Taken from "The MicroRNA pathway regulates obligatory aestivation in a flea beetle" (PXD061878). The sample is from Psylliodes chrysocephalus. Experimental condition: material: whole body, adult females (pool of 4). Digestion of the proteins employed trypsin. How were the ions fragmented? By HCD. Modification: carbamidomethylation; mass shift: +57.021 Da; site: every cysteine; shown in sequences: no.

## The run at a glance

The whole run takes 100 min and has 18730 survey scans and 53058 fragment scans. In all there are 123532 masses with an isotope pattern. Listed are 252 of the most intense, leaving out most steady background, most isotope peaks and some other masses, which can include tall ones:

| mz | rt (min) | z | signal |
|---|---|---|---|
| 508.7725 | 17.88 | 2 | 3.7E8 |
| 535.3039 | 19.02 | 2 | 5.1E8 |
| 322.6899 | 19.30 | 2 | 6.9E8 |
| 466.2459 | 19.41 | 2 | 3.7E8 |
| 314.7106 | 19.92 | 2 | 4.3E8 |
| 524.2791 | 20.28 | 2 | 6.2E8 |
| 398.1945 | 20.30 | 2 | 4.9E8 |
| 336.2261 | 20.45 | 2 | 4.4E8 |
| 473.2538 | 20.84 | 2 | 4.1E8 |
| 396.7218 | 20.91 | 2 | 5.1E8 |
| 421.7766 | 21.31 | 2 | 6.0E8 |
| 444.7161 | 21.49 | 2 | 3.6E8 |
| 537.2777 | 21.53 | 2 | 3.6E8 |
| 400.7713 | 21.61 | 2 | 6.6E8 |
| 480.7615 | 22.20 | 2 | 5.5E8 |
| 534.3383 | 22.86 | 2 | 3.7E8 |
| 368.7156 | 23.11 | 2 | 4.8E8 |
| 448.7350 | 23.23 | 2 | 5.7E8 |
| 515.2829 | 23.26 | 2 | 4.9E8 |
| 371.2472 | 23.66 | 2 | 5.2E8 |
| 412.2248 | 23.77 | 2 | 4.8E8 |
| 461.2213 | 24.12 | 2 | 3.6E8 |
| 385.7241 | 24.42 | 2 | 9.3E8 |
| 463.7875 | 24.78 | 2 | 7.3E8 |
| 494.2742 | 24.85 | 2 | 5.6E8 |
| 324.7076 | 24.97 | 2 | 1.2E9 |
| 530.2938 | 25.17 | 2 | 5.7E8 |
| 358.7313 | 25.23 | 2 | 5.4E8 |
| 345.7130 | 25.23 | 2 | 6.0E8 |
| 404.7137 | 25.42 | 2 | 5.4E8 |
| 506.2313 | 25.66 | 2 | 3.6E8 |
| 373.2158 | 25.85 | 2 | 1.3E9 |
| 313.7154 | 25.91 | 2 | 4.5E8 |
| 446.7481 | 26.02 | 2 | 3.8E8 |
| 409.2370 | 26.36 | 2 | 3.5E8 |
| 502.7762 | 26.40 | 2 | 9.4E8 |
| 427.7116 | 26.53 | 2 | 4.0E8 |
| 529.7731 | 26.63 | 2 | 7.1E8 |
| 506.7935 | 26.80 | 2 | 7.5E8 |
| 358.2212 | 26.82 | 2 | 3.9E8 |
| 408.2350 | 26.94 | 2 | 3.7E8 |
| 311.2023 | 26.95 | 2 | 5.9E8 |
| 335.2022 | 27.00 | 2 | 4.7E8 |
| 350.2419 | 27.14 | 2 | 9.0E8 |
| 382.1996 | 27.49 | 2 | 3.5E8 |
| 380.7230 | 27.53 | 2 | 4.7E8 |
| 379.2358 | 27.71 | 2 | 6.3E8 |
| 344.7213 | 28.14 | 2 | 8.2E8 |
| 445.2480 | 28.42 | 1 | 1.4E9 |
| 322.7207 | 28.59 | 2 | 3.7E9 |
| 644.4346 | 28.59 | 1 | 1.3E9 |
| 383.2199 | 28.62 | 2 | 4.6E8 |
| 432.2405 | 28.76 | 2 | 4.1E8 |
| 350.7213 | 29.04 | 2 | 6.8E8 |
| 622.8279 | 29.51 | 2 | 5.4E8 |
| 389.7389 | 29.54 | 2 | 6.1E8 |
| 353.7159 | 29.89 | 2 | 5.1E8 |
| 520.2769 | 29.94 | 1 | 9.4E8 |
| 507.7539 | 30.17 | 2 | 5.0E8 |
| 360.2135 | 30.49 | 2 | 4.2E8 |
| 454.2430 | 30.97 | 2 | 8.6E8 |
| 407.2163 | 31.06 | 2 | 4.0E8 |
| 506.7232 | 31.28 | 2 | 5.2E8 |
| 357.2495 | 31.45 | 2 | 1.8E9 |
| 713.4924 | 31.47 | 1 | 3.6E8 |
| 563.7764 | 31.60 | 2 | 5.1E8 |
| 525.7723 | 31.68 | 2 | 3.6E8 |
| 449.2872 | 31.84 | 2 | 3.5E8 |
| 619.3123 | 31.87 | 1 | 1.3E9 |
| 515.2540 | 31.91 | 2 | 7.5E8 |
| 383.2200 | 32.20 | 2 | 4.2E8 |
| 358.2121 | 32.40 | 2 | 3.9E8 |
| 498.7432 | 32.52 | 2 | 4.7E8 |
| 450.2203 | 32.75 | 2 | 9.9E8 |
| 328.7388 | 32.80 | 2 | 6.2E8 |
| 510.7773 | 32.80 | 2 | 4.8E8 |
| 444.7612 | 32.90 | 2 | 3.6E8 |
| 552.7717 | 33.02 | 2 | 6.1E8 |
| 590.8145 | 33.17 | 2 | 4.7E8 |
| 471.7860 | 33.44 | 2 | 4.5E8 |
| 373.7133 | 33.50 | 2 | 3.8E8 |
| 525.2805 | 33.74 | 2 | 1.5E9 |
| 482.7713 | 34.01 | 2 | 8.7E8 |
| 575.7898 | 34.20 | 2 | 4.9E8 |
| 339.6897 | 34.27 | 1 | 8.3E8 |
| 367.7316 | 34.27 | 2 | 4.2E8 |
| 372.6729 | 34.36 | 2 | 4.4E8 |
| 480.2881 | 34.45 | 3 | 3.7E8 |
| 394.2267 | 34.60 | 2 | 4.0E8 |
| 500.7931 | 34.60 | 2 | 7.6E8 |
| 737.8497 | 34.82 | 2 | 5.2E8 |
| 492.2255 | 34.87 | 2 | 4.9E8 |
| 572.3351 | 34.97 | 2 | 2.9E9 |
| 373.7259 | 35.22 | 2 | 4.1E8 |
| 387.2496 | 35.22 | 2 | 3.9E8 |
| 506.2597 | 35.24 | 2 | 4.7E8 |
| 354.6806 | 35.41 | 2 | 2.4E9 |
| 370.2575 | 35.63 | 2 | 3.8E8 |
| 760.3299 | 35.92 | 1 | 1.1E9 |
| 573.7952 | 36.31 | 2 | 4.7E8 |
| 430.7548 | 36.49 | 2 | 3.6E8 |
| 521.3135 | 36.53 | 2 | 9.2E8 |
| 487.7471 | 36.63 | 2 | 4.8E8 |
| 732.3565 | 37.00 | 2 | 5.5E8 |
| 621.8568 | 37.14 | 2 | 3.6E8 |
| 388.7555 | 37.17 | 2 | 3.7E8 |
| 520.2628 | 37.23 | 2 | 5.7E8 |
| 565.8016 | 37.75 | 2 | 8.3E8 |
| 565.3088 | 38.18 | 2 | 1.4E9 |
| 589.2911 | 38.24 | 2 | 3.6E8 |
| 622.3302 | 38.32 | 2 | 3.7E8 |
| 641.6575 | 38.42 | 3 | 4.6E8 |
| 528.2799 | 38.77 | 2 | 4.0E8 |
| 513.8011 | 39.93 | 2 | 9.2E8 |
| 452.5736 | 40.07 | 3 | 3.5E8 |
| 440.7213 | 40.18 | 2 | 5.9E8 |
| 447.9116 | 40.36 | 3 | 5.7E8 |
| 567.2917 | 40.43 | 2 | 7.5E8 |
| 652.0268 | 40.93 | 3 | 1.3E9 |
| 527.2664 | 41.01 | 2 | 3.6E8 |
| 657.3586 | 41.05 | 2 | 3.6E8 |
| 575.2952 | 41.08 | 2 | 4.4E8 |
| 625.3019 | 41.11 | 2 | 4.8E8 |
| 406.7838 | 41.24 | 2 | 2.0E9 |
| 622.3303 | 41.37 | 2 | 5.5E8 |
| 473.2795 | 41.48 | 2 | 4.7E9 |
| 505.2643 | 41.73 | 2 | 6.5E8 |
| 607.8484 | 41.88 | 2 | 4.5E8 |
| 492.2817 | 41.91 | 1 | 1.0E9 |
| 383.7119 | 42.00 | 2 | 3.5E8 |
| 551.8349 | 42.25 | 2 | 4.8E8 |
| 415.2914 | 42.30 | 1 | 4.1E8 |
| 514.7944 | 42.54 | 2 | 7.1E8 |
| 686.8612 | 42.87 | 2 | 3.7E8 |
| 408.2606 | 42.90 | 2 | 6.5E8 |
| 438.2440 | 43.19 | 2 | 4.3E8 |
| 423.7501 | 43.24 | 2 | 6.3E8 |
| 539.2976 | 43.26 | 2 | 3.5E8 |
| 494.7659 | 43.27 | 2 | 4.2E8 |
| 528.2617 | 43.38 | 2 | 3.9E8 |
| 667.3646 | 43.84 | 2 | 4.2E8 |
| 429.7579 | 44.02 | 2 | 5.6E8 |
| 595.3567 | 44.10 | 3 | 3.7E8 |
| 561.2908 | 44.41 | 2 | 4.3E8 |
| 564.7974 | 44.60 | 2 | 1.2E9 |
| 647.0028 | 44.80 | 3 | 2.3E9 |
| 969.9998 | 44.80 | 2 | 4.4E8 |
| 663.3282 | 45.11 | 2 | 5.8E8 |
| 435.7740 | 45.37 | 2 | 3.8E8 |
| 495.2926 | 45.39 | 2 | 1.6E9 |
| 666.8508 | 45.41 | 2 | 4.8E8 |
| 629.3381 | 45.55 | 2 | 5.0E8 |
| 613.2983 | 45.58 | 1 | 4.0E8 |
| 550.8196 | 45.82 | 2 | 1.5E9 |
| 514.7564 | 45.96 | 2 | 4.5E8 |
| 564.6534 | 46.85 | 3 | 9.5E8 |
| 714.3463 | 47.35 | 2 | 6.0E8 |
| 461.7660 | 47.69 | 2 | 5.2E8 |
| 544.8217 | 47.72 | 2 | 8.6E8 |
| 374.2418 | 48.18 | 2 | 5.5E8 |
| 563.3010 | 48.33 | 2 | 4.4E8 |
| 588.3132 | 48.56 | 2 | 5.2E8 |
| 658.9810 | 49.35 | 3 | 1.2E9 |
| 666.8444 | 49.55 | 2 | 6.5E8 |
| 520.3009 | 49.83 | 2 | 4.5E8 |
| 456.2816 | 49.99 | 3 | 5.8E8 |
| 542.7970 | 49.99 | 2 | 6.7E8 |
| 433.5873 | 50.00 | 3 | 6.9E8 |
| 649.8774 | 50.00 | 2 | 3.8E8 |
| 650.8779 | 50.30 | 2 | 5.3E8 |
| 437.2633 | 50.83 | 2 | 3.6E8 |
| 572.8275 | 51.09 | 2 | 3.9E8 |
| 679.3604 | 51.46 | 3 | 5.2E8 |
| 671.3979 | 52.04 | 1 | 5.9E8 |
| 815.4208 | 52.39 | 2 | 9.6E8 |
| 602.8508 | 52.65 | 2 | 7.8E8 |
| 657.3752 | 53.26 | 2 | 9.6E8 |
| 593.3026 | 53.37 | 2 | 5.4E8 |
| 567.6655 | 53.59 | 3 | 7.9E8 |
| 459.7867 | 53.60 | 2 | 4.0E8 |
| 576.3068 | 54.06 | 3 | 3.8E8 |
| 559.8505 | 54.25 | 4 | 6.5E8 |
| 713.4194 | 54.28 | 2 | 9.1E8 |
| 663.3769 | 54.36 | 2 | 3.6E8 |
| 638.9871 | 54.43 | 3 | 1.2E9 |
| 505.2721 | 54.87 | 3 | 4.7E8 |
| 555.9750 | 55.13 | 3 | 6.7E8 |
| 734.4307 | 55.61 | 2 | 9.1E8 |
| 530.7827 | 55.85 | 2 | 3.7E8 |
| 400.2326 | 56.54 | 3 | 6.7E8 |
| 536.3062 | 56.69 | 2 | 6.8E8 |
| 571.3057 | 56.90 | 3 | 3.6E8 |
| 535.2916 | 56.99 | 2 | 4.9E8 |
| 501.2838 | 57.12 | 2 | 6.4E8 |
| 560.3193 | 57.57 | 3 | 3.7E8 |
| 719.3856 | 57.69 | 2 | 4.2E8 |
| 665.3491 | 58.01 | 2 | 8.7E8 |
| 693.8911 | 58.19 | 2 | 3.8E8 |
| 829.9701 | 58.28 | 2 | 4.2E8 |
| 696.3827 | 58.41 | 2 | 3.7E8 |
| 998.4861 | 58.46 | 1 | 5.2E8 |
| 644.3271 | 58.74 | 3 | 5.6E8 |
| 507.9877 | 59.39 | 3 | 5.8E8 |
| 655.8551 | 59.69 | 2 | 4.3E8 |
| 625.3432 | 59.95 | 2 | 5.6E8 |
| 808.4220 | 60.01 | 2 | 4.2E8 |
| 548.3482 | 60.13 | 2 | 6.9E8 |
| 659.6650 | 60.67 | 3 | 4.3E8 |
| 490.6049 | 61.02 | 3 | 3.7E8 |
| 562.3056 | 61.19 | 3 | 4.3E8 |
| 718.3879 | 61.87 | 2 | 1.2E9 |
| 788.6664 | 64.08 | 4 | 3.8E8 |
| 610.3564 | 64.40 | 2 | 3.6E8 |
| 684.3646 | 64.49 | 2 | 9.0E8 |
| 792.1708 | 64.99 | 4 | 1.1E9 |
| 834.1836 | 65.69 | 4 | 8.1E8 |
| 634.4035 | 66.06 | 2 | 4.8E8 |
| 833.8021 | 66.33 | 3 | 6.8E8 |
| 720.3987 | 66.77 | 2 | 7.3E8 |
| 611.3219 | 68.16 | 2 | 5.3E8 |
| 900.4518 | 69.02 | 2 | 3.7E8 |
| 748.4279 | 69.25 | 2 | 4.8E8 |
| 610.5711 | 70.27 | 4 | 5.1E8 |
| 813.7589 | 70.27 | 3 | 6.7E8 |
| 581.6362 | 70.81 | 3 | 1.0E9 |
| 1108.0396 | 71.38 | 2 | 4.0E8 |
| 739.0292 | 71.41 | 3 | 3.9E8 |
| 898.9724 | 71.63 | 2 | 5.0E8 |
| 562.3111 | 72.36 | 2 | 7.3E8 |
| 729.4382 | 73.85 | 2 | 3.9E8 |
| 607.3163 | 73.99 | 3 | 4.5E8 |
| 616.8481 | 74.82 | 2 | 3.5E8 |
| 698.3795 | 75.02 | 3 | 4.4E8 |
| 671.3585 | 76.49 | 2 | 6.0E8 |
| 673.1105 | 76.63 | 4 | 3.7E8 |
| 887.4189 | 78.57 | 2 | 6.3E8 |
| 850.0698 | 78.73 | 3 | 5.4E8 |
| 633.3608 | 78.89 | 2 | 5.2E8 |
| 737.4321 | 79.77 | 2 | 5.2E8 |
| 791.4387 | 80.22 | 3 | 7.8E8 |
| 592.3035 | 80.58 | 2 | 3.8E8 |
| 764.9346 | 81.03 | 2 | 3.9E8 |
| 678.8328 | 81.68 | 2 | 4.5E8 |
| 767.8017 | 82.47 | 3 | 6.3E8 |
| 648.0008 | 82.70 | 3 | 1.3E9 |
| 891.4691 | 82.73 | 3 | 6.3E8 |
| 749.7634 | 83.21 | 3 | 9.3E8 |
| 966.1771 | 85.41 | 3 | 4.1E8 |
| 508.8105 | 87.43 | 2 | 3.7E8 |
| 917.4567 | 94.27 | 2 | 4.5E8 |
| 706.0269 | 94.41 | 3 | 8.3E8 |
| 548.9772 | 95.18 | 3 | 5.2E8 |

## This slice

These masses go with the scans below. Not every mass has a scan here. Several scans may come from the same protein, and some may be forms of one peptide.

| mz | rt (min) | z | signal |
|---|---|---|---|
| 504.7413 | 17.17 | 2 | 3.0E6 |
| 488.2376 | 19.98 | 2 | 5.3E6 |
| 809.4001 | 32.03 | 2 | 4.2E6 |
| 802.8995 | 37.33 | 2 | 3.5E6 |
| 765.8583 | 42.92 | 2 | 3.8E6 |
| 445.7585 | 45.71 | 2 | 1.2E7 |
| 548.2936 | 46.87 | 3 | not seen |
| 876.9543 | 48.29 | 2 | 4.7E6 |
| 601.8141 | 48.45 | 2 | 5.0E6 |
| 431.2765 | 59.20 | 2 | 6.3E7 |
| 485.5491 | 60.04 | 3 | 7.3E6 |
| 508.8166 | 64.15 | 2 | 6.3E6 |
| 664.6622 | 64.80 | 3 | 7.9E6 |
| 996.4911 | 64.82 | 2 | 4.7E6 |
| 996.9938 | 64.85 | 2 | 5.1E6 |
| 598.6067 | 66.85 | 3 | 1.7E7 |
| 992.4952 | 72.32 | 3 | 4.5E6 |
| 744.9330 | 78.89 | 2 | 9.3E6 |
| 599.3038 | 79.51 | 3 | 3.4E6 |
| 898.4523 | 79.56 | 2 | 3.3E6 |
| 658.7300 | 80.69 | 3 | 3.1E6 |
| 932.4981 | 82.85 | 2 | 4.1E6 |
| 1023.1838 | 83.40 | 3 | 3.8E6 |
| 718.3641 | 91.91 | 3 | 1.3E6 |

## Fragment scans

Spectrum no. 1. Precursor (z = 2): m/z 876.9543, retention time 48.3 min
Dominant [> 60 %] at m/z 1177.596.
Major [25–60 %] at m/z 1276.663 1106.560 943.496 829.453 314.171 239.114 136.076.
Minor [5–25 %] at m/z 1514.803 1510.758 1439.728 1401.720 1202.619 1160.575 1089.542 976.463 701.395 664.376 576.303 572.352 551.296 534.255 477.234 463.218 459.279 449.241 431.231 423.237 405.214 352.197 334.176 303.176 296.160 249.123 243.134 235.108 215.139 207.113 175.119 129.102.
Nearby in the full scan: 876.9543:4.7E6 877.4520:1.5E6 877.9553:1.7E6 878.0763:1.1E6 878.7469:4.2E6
Likeliest peptide: THLAQLLGDVDDNTLK (strong)
Ions assigned:
ion	m/z
y9	976.463
y10	1089.542
y11	1202.619
y13	1401.720
y14	1514.803
b2	239.114
b3	352.197
b4	423.237
b5	551.296
b6	664.376
y1-H2O	129.102

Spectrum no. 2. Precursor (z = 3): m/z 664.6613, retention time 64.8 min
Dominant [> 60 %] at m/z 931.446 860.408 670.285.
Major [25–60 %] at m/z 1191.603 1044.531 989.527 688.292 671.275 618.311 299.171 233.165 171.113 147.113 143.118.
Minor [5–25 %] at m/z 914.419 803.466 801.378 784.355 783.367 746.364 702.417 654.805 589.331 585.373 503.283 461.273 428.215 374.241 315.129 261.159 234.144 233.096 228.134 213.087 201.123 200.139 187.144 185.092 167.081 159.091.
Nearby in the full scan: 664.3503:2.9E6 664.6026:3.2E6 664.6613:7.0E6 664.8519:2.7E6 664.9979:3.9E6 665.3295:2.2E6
Likeliest peptide: EMAENLIFIANQDENIK (very strong)
Ions assigned:
ion	m/z
y1	147.113
y3	374.241
y4	503.283
y5	618.311
y6	746.364
y7	860.408
y8	931.446
y9	1044.531
y10	1191.603
b6	688.292
b7	801.378
y8-NH3	914.419
b6-H2O	670.285
b6-NH3	671.275
b7-H2O	783.367
b7-NH3	784.355
a2	233.096
internal NL-CO	200.139
internal NL	228.134
internal IF-CO	233.165
internal IF	261.159
internal IAN	299.171
internal AEN	315.129
internal AENL	428.215

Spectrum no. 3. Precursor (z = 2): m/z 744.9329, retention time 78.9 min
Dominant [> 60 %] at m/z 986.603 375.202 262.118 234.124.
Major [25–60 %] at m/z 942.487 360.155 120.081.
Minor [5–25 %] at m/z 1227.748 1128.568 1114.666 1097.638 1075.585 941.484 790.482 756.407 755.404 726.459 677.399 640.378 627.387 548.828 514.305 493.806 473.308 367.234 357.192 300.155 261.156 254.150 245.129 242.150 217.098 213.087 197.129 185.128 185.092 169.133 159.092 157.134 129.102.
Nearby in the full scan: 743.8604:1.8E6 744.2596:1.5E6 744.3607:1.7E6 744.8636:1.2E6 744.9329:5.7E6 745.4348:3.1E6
Likeliest peptide: none found

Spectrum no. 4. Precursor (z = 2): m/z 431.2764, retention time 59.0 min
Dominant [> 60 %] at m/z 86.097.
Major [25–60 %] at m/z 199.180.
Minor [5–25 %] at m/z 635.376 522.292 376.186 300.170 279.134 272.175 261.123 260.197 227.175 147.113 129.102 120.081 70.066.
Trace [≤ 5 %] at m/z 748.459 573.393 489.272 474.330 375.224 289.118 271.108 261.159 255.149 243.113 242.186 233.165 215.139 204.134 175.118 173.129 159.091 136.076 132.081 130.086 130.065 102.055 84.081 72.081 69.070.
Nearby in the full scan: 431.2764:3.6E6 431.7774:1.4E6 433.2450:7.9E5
Likeliest peptide: LIIFDIK (moderate) or ILLFDLK (very weak)
These differ only by I and L, which have the same mass.
Ions assigned (top candidate):
ion	m/z
y1	147.113
y2	260.197
y3	375.224
y4	522.292
y5	635.376
y6	748.459
b2	227.175
y1-H2O	129.102
y1-NH3	130.086
y2-H2O	242.186
a2	199.180
internal IF-CO	233.165
internal IF	261.159
internal IFD	376.186
internal IIFD	489.272
immonium K-NH3	84.081
immonium L/I	86.097
immonium F	120.081

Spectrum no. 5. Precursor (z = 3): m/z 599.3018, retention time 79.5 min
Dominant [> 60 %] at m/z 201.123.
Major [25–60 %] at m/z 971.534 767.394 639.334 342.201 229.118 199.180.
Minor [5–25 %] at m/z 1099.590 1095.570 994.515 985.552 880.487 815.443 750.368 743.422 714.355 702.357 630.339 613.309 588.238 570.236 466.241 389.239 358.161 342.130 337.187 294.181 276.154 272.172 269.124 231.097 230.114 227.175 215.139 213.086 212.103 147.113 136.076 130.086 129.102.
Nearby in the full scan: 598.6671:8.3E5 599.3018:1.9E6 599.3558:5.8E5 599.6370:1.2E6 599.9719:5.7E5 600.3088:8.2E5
Likeliest peptide: DIETEITNIQSYLEK (very strong)
Ions assigned:
ion	m/z
y1	147.113
y2	276.154
y3	389.239
y5	639.334
y6	767.394
y8	994.515
y9	1095.570
b2	229.118
b3	358.161
y1-H2O	129.102
y1-NH3	130.086
y6-NH3	750.368
b5-H2O	570.236
a2	201.123
internal ET-H2O	213.086
internal IT	215.139
internal ET	231.097
immonium Y	136.076

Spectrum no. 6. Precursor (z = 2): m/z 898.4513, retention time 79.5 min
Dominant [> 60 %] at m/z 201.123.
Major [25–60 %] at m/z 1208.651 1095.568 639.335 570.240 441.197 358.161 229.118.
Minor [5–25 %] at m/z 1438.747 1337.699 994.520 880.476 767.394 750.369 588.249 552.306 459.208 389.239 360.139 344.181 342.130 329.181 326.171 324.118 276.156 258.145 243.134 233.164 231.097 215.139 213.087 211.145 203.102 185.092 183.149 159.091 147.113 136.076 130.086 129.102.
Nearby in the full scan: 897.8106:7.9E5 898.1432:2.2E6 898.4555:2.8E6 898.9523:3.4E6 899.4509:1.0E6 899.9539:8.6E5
The same neutral mass as scan 5, in a different charge state and at about the same time. Shared peaks include that scan's b3, y1, y2, y3, y5, y6, y8 and y9.
Likeliest peptide: DIETEITNIQSYLEK (very strong)
Ions assigned:
ion	m/z
y1	147.113
y2	276.156
y3	389.239
y4	552.306
y5	639.335
y6	767.394
y7	880.476
y8	994.520
y9	1095.568
y10	1208.651
y11	1337.699
y12	1438.747
b2	229.118
b3	358.161
b4	459.208
b5	588.249
y1-H2O	129.102
y1-NH3	130.086
y2-H2O	258.145
y6-NH3	750.369
b4-H2O	441.197
b5-H2O	570.240
a2	201.123
internal ET-CO	203.102
internal ET-H2O	213.087
internal IT	215.139
internal ET	231.097
internal IE	243.134
internal IET-H2O	326.171
internal ITN	329.181
internal ETE-H2O	342.130
internal IET	344.181
internal ETE	360.139
immonium Y	136.076

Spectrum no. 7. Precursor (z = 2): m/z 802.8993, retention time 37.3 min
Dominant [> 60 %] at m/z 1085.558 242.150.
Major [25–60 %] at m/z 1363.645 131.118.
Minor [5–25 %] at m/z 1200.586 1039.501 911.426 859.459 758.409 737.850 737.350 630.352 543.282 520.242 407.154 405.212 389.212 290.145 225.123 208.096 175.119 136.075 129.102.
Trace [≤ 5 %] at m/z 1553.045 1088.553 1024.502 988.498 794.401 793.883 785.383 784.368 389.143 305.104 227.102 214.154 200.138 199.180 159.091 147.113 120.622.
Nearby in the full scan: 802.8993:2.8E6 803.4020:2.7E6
Likeliest peptide: IQYDPETQQLVDR (very strong)
Ions assigned:
ion	m/z
y1	175.119
y2	290.145
y3	389.212
y5	630.352
y6	758.409
y7	859.459
y8	988.498
y9	1085.558
y9(2+)	543.282
y10	1200.586
y11	1363.645
b2	242.150
b3	405.212
b4	520.242
y12-H2O(2+)	737.350
y12-NH3(2+)	737.850
b2-NH3	225.123
a2	214.154
prec-H2O(2+)	793.883
internal PE	227.102
internal QYD	407.154
immonium Y	136.075

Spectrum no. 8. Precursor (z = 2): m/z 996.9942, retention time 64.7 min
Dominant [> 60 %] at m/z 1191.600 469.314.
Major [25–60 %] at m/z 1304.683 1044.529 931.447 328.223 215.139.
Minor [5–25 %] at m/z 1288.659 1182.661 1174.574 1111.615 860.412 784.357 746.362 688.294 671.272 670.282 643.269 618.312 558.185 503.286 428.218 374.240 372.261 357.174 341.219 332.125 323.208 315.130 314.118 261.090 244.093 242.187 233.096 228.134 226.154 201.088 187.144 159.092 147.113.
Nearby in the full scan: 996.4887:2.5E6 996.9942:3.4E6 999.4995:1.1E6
Likeliest peptide: EMAENLIFIANQDENIK isolated at M+1 (very strong)
Ions assigned:
ion	m/z
y1	147.113
y3	374.240
y4	503.286
y5	618.312
y6	746.362
y7	860.412
y8	931.447
y9	1044.529
y10	1191.600
y11	1304.683
b2	261.090
b3	332.125
b6	688.294
y2-H2O	242.187
y10-NH3	1174.574
b3-H2O	314.118
b5-NH3	558.185
b6-H2O	670.282
b6-NH3	671.272
b7-NH3	784.357
a2	233.096
internal AE	201.088
internal NL	228.134
internal EN	244.093
internal AEN	315.130
internal NLI	341.219
internal ENL	357.174

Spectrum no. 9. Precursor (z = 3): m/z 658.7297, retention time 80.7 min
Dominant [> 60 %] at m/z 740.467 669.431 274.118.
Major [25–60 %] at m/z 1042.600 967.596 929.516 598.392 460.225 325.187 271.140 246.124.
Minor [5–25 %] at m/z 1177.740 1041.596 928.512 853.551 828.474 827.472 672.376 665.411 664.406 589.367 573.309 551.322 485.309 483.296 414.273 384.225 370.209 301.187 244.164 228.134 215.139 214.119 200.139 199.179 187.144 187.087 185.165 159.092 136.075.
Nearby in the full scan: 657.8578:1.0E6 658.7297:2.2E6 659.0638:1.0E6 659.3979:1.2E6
Likeliest peptide: VNGVIINSPLNLAAIALGPK (very strong)
Ions assigned:
ion	m/z
y2	244.164
y3	301.187
y4	414.273
y5	485.309
y6	598.392
y7	669.431
y8	740.467
y9	853.551
y10	967.596
y12	1177.740
y12(2+)	589.367
b2	214.119
b3	271.140
b4	370.209
b5	483.296
internal PLN	325.187
internal NGVI	384.225
Apparently also in the isolation window: SWITYISGFLK (2+), giving b2 274.118, y5 551.322, y6 664.406, y7 827.472, y8 928.512, y9 1041.596

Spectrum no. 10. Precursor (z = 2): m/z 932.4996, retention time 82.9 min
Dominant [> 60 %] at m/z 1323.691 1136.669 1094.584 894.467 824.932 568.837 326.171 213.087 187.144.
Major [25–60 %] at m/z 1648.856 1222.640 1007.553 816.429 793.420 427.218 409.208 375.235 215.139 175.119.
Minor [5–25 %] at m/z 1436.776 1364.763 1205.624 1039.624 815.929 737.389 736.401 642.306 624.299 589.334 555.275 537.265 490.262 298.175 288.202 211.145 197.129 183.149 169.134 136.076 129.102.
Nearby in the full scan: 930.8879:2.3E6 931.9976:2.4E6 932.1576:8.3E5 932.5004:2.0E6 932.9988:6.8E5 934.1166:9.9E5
Likeliest peptide: TLPDLTQSITGFVDSIR isolated at M+1 (very strong)
Ions assigned:
ion	m/z
y1	175.119
y2	288.202
y3	375.235
y4	490.262
y5	589.334
y6	736.401
y7	793.420
y8	894.467
y9	1007.553
y10	1094.584
y11	1222.640
y12	1323.691
y13	1436.776
y15	1648.856
y15(2+)	824.932
b2	215.139
b4	427.218
y11-NH3	1205.624
y15-H2O(2+)	815.929
b2-H2O	197.129
b4-H2O	409.208
a2	187.144
internal LP-CO	183.149
internal LP	211.145
internal PD	213.087
internal LPD	326.171
internal PDLTQ	555.275
internal PDLTQS	642.306
y15-H2O(2+) iso1	816.429

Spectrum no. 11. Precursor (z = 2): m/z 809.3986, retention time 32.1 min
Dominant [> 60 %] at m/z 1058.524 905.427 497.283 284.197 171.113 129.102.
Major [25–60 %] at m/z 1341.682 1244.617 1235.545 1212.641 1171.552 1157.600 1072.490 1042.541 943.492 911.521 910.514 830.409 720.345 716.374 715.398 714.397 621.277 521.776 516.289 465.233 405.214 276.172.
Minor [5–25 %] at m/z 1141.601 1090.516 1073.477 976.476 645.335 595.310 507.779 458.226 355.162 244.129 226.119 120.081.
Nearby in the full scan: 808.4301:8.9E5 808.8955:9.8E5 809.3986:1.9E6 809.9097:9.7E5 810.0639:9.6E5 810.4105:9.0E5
Likeliest peptide: AATESVDLNAEGNLGR isolated at M+1 (very strong)
Ions assigned:
ion	m/z
y5	516.289
y6	645.335
y7	716.374
y8	830.409
y9	943.492
y10	1058.524
y11	1157.600
y12	1244.617
b3	244.129
b3-H2O	226.119
b4-H2O	355.162

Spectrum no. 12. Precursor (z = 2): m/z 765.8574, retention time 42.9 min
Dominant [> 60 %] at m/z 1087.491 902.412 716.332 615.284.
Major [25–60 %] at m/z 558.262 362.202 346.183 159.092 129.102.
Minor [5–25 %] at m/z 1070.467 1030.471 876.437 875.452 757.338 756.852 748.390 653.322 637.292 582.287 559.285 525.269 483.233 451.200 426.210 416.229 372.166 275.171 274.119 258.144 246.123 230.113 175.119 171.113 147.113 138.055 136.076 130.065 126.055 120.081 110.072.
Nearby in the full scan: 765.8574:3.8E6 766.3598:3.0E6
Likeliest peptide: LGSWGQWTGPDGNR (very strong)
Ions assigned:
ion	m/z
y1	175.119
y3	346.183
y5	558.262
y6	615.284
y7	716.332
y8	902.412
y9	1030.471
y10	1087.491
y11(2+)	637.292
b2	171.113
b3	258.144
y10-NH3	1070.467
b4-H2O	426.210
b5-H2O	483.233
prec-H2O(2+)	756.852
prec-NH3(2+)	757.338
internal SW-CO	246.123
internal SW	274.119
internal WGQ	372.166
immonium W	159.092

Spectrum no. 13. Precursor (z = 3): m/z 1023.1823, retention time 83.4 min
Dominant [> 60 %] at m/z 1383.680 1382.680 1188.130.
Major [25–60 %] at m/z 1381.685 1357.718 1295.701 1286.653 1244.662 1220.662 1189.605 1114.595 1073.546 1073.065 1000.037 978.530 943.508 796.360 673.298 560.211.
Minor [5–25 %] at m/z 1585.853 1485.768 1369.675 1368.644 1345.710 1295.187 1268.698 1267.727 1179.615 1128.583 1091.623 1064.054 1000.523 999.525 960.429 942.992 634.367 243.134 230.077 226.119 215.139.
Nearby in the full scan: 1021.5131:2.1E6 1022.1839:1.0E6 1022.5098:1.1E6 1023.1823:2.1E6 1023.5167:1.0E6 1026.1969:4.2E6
Likeliest peptide: AGSCTTIFTEISNVVQHEISLNNLYVR isolated at M+2 (very strong)
Ions assigned:
ion	m/z
y8	978.530
y9	1091.623
y10	1220.662
y11	1357.718
y12	1485.768
y16(2+)	942.992
y17(2+)	999.525
y18(2+)	1064.054
y19(2+)	1114.595
y20(2+)	1188.130
y21(2+)	1244.662
y22(2+)	1295.187
y23(2+)	1345.710
y20-NH3(2+)	1179.615
y22-NH3(2+)	1286.653
b6-H2O	560.211
b7-H2O	673.298
internal TI	215.139
internal EI	243.134

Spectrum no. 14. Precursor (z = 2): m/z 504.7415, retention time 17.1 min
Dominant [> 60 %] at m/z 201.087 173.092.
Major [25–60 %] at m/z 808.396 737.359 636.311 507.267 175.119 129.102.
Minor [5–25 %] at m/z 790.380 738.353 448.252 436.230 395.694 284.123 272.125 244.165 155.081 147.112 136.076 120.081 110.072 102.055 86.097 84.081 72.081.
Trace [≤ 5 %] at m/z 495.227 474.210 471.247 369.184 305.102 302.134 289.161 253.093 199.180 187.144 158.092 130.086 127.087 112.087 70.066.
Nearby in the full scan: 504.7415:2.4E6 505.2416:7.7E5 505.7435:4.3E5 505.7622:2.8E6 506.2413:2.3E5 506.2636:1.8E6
Likeliest peptide: AEATEAFNR (very strong)
Ions assigned:
ion	m/z
y1	175.119
y2	289.161
y3	436.230
y4	507.267
y5	636.311
y6	737.359
y6(2+)	369.184
y7	808.396
b2	201.087
b3	272.125
y1-NH3	158.092
y7-H2O	790.380
y7-H2O(2+)	395.694
a2	173.092
internal EAT-H2O	284.123
internal EAT	302.134
immonium E	102.055
immonium R-NH3	112.087
immonium F	120.081

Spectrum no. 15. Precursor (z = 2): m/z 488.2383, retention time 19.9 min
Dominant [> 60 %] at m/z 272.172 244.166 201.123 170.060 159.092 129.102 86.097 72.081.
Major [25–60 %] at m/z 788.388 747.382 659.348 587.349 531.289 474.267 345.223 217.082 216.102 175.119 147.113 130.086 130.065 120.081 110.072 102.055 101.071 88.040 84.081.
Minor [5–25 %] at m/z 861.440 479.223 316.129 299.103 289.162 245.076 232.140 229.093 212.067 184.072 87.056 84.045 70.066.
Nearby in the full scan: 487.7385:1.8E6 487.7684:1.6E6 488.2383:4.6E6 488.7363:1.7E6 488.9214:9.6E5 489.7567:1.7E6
Likeliest peptide: NNCIELGR (very strong)
Ions assigned:
ion	m/z
y1	175.119
y2	232.140
y3	345.223
y4	474.267
y5	587.349
y6	747.382
b2	229.093
b2-NH3	212.067
a1	87.056
immonium E-H2O	84.045
immonium L/I	86.097
immonium E	102.055

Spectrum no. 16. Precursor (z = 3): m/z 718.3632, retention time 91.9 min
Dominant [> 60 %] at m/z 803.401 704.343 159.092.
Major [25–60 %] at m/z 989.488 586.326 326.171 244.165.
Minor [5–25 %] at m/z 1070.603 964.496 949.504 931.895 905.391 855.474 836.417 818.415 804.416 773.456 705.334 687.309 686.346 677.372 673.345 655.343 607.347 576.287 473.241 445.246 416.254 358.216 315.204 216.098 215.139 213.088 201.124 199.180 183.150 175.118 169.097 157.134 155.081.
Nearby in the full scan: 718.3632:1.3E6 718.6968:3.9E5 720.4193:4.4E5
Likeliest peptide: DPLFLSYISQWVQCTAPK (very strong)
Ions assigned:
ion	m/z
y2	244.165
y3	315.204
y4	416.254
y5	576.287
y6	704.343
y7	803.401
y8	989.488
b2	213.088
b3	326.171
b4	473.241
b5	586.326
b7	836.417
b8	949.504
y6-NH3	687.309
b6-H2O	655.343
b7-H2O	818.415
a4	445.246
internal AP	169.097
internal LS	201.124
internal SQ	216.098
internal PLF	358.216
immonium W	159.092

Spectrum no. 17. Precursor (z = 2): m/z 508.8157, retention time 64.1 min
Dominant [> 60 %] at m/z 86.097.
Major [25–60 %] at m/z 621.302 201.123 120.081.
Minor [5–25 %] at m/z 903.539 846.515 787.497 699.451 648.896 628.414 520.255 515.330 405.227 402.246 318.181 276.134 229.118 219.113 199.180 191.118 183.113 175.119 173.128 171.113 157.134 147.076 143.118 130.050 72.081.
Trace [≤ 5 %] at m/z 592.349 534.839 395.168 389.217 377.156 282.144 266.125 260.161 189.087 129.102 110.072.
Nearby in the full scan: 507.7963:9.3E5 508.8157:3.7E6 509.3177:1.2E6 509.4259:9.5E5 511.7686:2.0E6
Likeliest peptide: IGFALLNLR (very strong)
Ions assigned:
ion	m/z
y1	175.119
y3	402.246
y4	515.330
y5	628.414
y6	699.451
y7	846.515
y8	903.539
b2	171.113
b3	318.181
b4	389.217
a2	143.118
internal FA-CO	191.118
internal FA	219.113
internal GFA	276.134
immonium L/I	86.097
immonium F	120.081

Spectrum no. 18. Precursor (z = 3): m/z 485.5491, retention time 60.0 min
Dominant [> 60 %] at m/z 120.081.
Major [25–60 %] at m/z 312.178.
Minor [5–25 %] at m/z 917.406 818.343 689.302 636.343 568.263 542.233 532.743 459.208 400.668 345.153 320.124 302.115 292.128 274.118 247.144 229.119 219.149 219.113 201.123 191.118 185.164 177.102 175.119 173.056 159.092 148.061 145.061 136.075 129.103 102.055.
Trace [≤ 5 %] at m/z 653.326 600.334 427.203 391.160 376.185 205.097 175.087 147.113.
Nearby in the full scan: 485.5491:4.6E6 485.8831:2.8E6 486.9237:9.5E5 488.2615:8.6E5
Likeliest peptide: unassigned

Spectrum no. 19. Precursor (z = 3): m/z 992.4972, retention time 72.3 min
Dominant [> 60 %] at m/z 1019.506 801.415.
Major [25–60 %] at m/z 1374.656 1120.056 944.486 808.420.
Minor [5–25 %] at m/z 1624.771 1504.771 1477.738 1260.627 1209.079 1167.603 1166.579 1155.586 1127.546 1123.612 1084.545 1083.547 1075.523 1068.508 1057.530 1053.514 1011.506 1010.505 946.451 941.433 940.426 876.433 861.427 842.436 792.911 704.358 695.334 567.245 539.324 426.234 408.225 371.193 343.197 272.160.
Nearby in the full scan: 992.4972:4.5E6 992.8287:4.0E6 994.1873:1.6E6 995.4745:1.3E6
Likeliest peptide: ILESDHLPPEENPPFNTELVWEIEK (strong)
Ions assigned:
ion	m/z
y5	704.358
y12	1504.771
y13(2+)	801.415
y18(2+)	1084.545
b6	695.334
b7	808.420
b11	1260.627
b12	1374.656
y13-NH3(2+)	792.911
y18-H2O(2+)	1075.523
b20-H2O(2+)	1127.546
internal PPEEN	567.245

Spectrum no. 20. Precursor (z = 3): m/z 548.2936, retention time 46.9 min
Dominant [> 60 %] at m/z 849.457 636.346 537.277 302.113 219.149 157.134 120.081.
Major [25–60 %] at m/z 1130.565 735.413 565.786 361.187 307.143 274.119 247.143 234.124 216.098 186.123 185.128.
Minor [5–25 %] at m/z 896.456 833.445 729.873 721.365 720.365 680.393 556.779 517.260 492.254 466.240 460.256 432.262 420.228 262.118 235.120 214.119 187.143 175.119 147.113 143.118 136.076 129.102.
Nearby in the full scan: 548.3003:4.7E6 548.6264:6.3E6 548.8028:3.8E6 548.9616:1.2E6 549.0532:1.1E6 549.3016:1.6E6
Likeliest peptide: ALTNLPHTDFILCK (very strong)
Ions assigned:
ion	m/z
y1	147.113
y2	307.143
y3	420.228
y7	896.456
y8(2+)	517.260
y9	1130.565
y9(2+)	565.786
y12(2+)	729.873
b2	185.128
y1-H2O	129.102
y9-H2O(2+)	556.779
y12-NH3(2+)	721.365
a2	157.134
immonium F	120.081
Apparently also in the isolation window: FVNVVASFGR (2+), giving y1 175.119, b2 247.143, b3 361.187, b4 460.256, y4 466.240, y5 537.277, y6 636.346, y7 735.413, y8 849.457

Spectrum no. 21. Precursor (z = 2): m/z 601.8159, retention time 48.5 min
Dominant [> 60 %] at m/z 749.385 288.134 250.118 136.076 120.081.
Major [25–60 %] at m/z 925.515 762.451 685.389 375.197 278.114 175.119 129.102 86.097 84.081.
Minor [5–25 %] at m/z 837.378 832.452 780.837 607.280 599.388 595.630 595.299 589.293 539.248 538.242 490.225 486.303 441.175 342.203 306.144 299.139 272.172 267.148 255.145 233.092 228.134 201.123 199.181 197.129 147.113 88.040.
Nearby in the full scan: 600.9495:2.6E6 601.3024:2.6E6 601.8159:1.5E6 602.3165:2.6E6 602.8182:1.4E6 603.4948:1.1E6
Likeliest peptide: NYYYLTLPR (very strong)
Ions assigned:
ion	m/z
y1	175.119
y2	272.172
y4	486.303
y5	599.388
y6	762.451
y7	925.515
b2	278.114
b3	441.175
y2-NH3	255.145
a2	250.118
immonium L/I	86.097
immonium Y	136.076

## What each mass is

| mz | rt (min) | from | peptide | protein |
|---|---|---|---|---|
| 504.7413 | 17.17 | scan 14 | AEATEAFNR | Glucosidase 2 subunit beta (A0A9P0G9I6) |
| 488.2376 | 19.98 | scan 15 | NNCIELGR | Glucosidase 2 subunit beta (A0A9P0G9I6) |
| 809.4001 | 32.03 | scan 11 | AATESVDLNAEGNLGR isolated at M+1 | DUF3668 domain-containing protein (A0A9P0G7S9) |
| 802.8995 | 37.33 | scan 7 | IQYDPETQQLVDR | Glucosidase 2 subunit beta (A0A9P0G9I6) |
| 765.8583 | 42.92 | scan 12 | LGSWGQWTGPDGNR | Glucosidase 2 subunit beta (A0A9P0G9I6) |
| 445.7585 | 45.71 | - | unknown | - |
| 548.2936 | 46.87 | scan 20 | ALTNLPHTDFILCK | Eukaryotic translation initiation factor 3 subunit K (A0A9P0CS99) |
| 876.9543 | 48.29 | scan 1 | THLAQLLGDVDDNTLK | Eukaryotic translation initiation factor 3 subunit K (A0A9P0CS99) |
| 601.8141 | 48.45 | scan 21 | NYYYLTLPR | Uncharacterized protein (A0A9P0CKU1) |
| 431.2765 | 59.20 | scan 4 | LIIFDIK (I or L uncertain) | Uncharacterized protein (A0A9P0CKU1) |
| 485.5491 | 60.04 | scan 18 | unknown | - |
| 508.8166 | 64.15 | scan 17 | IGFALLNLR | DUF3668 domain-containing protein (A0A9P0G7S9) |
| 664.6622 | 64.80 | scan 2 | EMAENLIFIANQDENIK | Eukaryotic translation initiation factor 3 subunit K (A0A9P0CS99) |
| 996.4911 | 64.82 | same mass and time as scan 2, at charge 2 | EMAENLIFIANQDENIK | Eukaryotic translation initiation factor 3 subunit K (A0A9P0CS99) |
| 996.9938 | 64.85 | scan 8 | EMAENLIFIANQDENIK isolated at M+1 | Eukaryotic translation initiation factor 3 subunit K (A0A9P0CS99) |
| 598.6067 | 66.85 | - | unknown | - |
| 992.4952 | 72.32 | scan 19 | ILESDHLPPEENPPFNTELVWEIEK | DUF3668 domain-containing protein (A0A9P0G7S9) |
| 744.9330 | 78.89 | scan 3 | unknown | - |
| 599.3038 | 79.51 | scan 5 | DIETEITNIQSYLEK | Glucosidase 2 subunit beta (A0A9P0G9I6) |
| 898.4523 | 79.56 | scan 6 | DIETEITNIQSYLEK | Glucosidase 2 subunit beta (A0A9P0G9I6) |
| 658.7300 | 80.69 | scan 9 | VNGVIINSPLNLAAIALGPK | Uncharacterized protein (A0A9P0CKU1) |
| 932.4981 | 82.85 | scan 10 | TLPDLTQSITGFVDSIR isolated at M+1 | Eukaryotic translation initiation factor 3 subunit K (A0A9P0CS99) |
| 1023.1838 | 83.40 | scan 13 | AGSCTTIFTEISNVVQHEISLNNLYVR isolated at M+2 | DUF3668 domain-containing protein (A0A9P0G7S9) |
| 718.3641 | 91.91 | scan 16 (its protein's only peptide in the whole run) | DPLFLSYISQWVQCTAPK | Importin N-terminal domain-containing protein (A0A9P0GD76) (rests on one peptide) |

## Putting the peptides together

- Scans 1, 2, 8, 10 and 20: 4 peptides of Eukaryotic translation initiation factor 3 subunit K (PSYICH_LOCUS5714, A0A9P0CS99). These scans cover residues 71-84, 121-137, 154-169 and 179-195 of its 216 residues.
- Scans 4, 9 and 21: 3 peptides of Uncharacterized protein (PSYICH_LOCUS5185, A0A9P0CKU1). These scans cover residues 64-72, 149-155 and 232-251 of its 580 residues.
- Scans 5, 6, 7, 12, 14 and 15: 5 peptides of Glucosidase 2 subunit beta (PSYICH_LOCUS3215, A0A9P0G9I6). These scans cover residues 127-134, 228-236, 364-376, 393-407 and 453-466 of its 534 residues.
- Scans 11, 13, 17 and 19: 4 peptides of DUF3668 domain-containing protein (PSYICH_LOCUS2046, A0A9P0G7S9). These scans cover residues 38-62, 91-99, 472-498 and 768-783 of its 829 residues.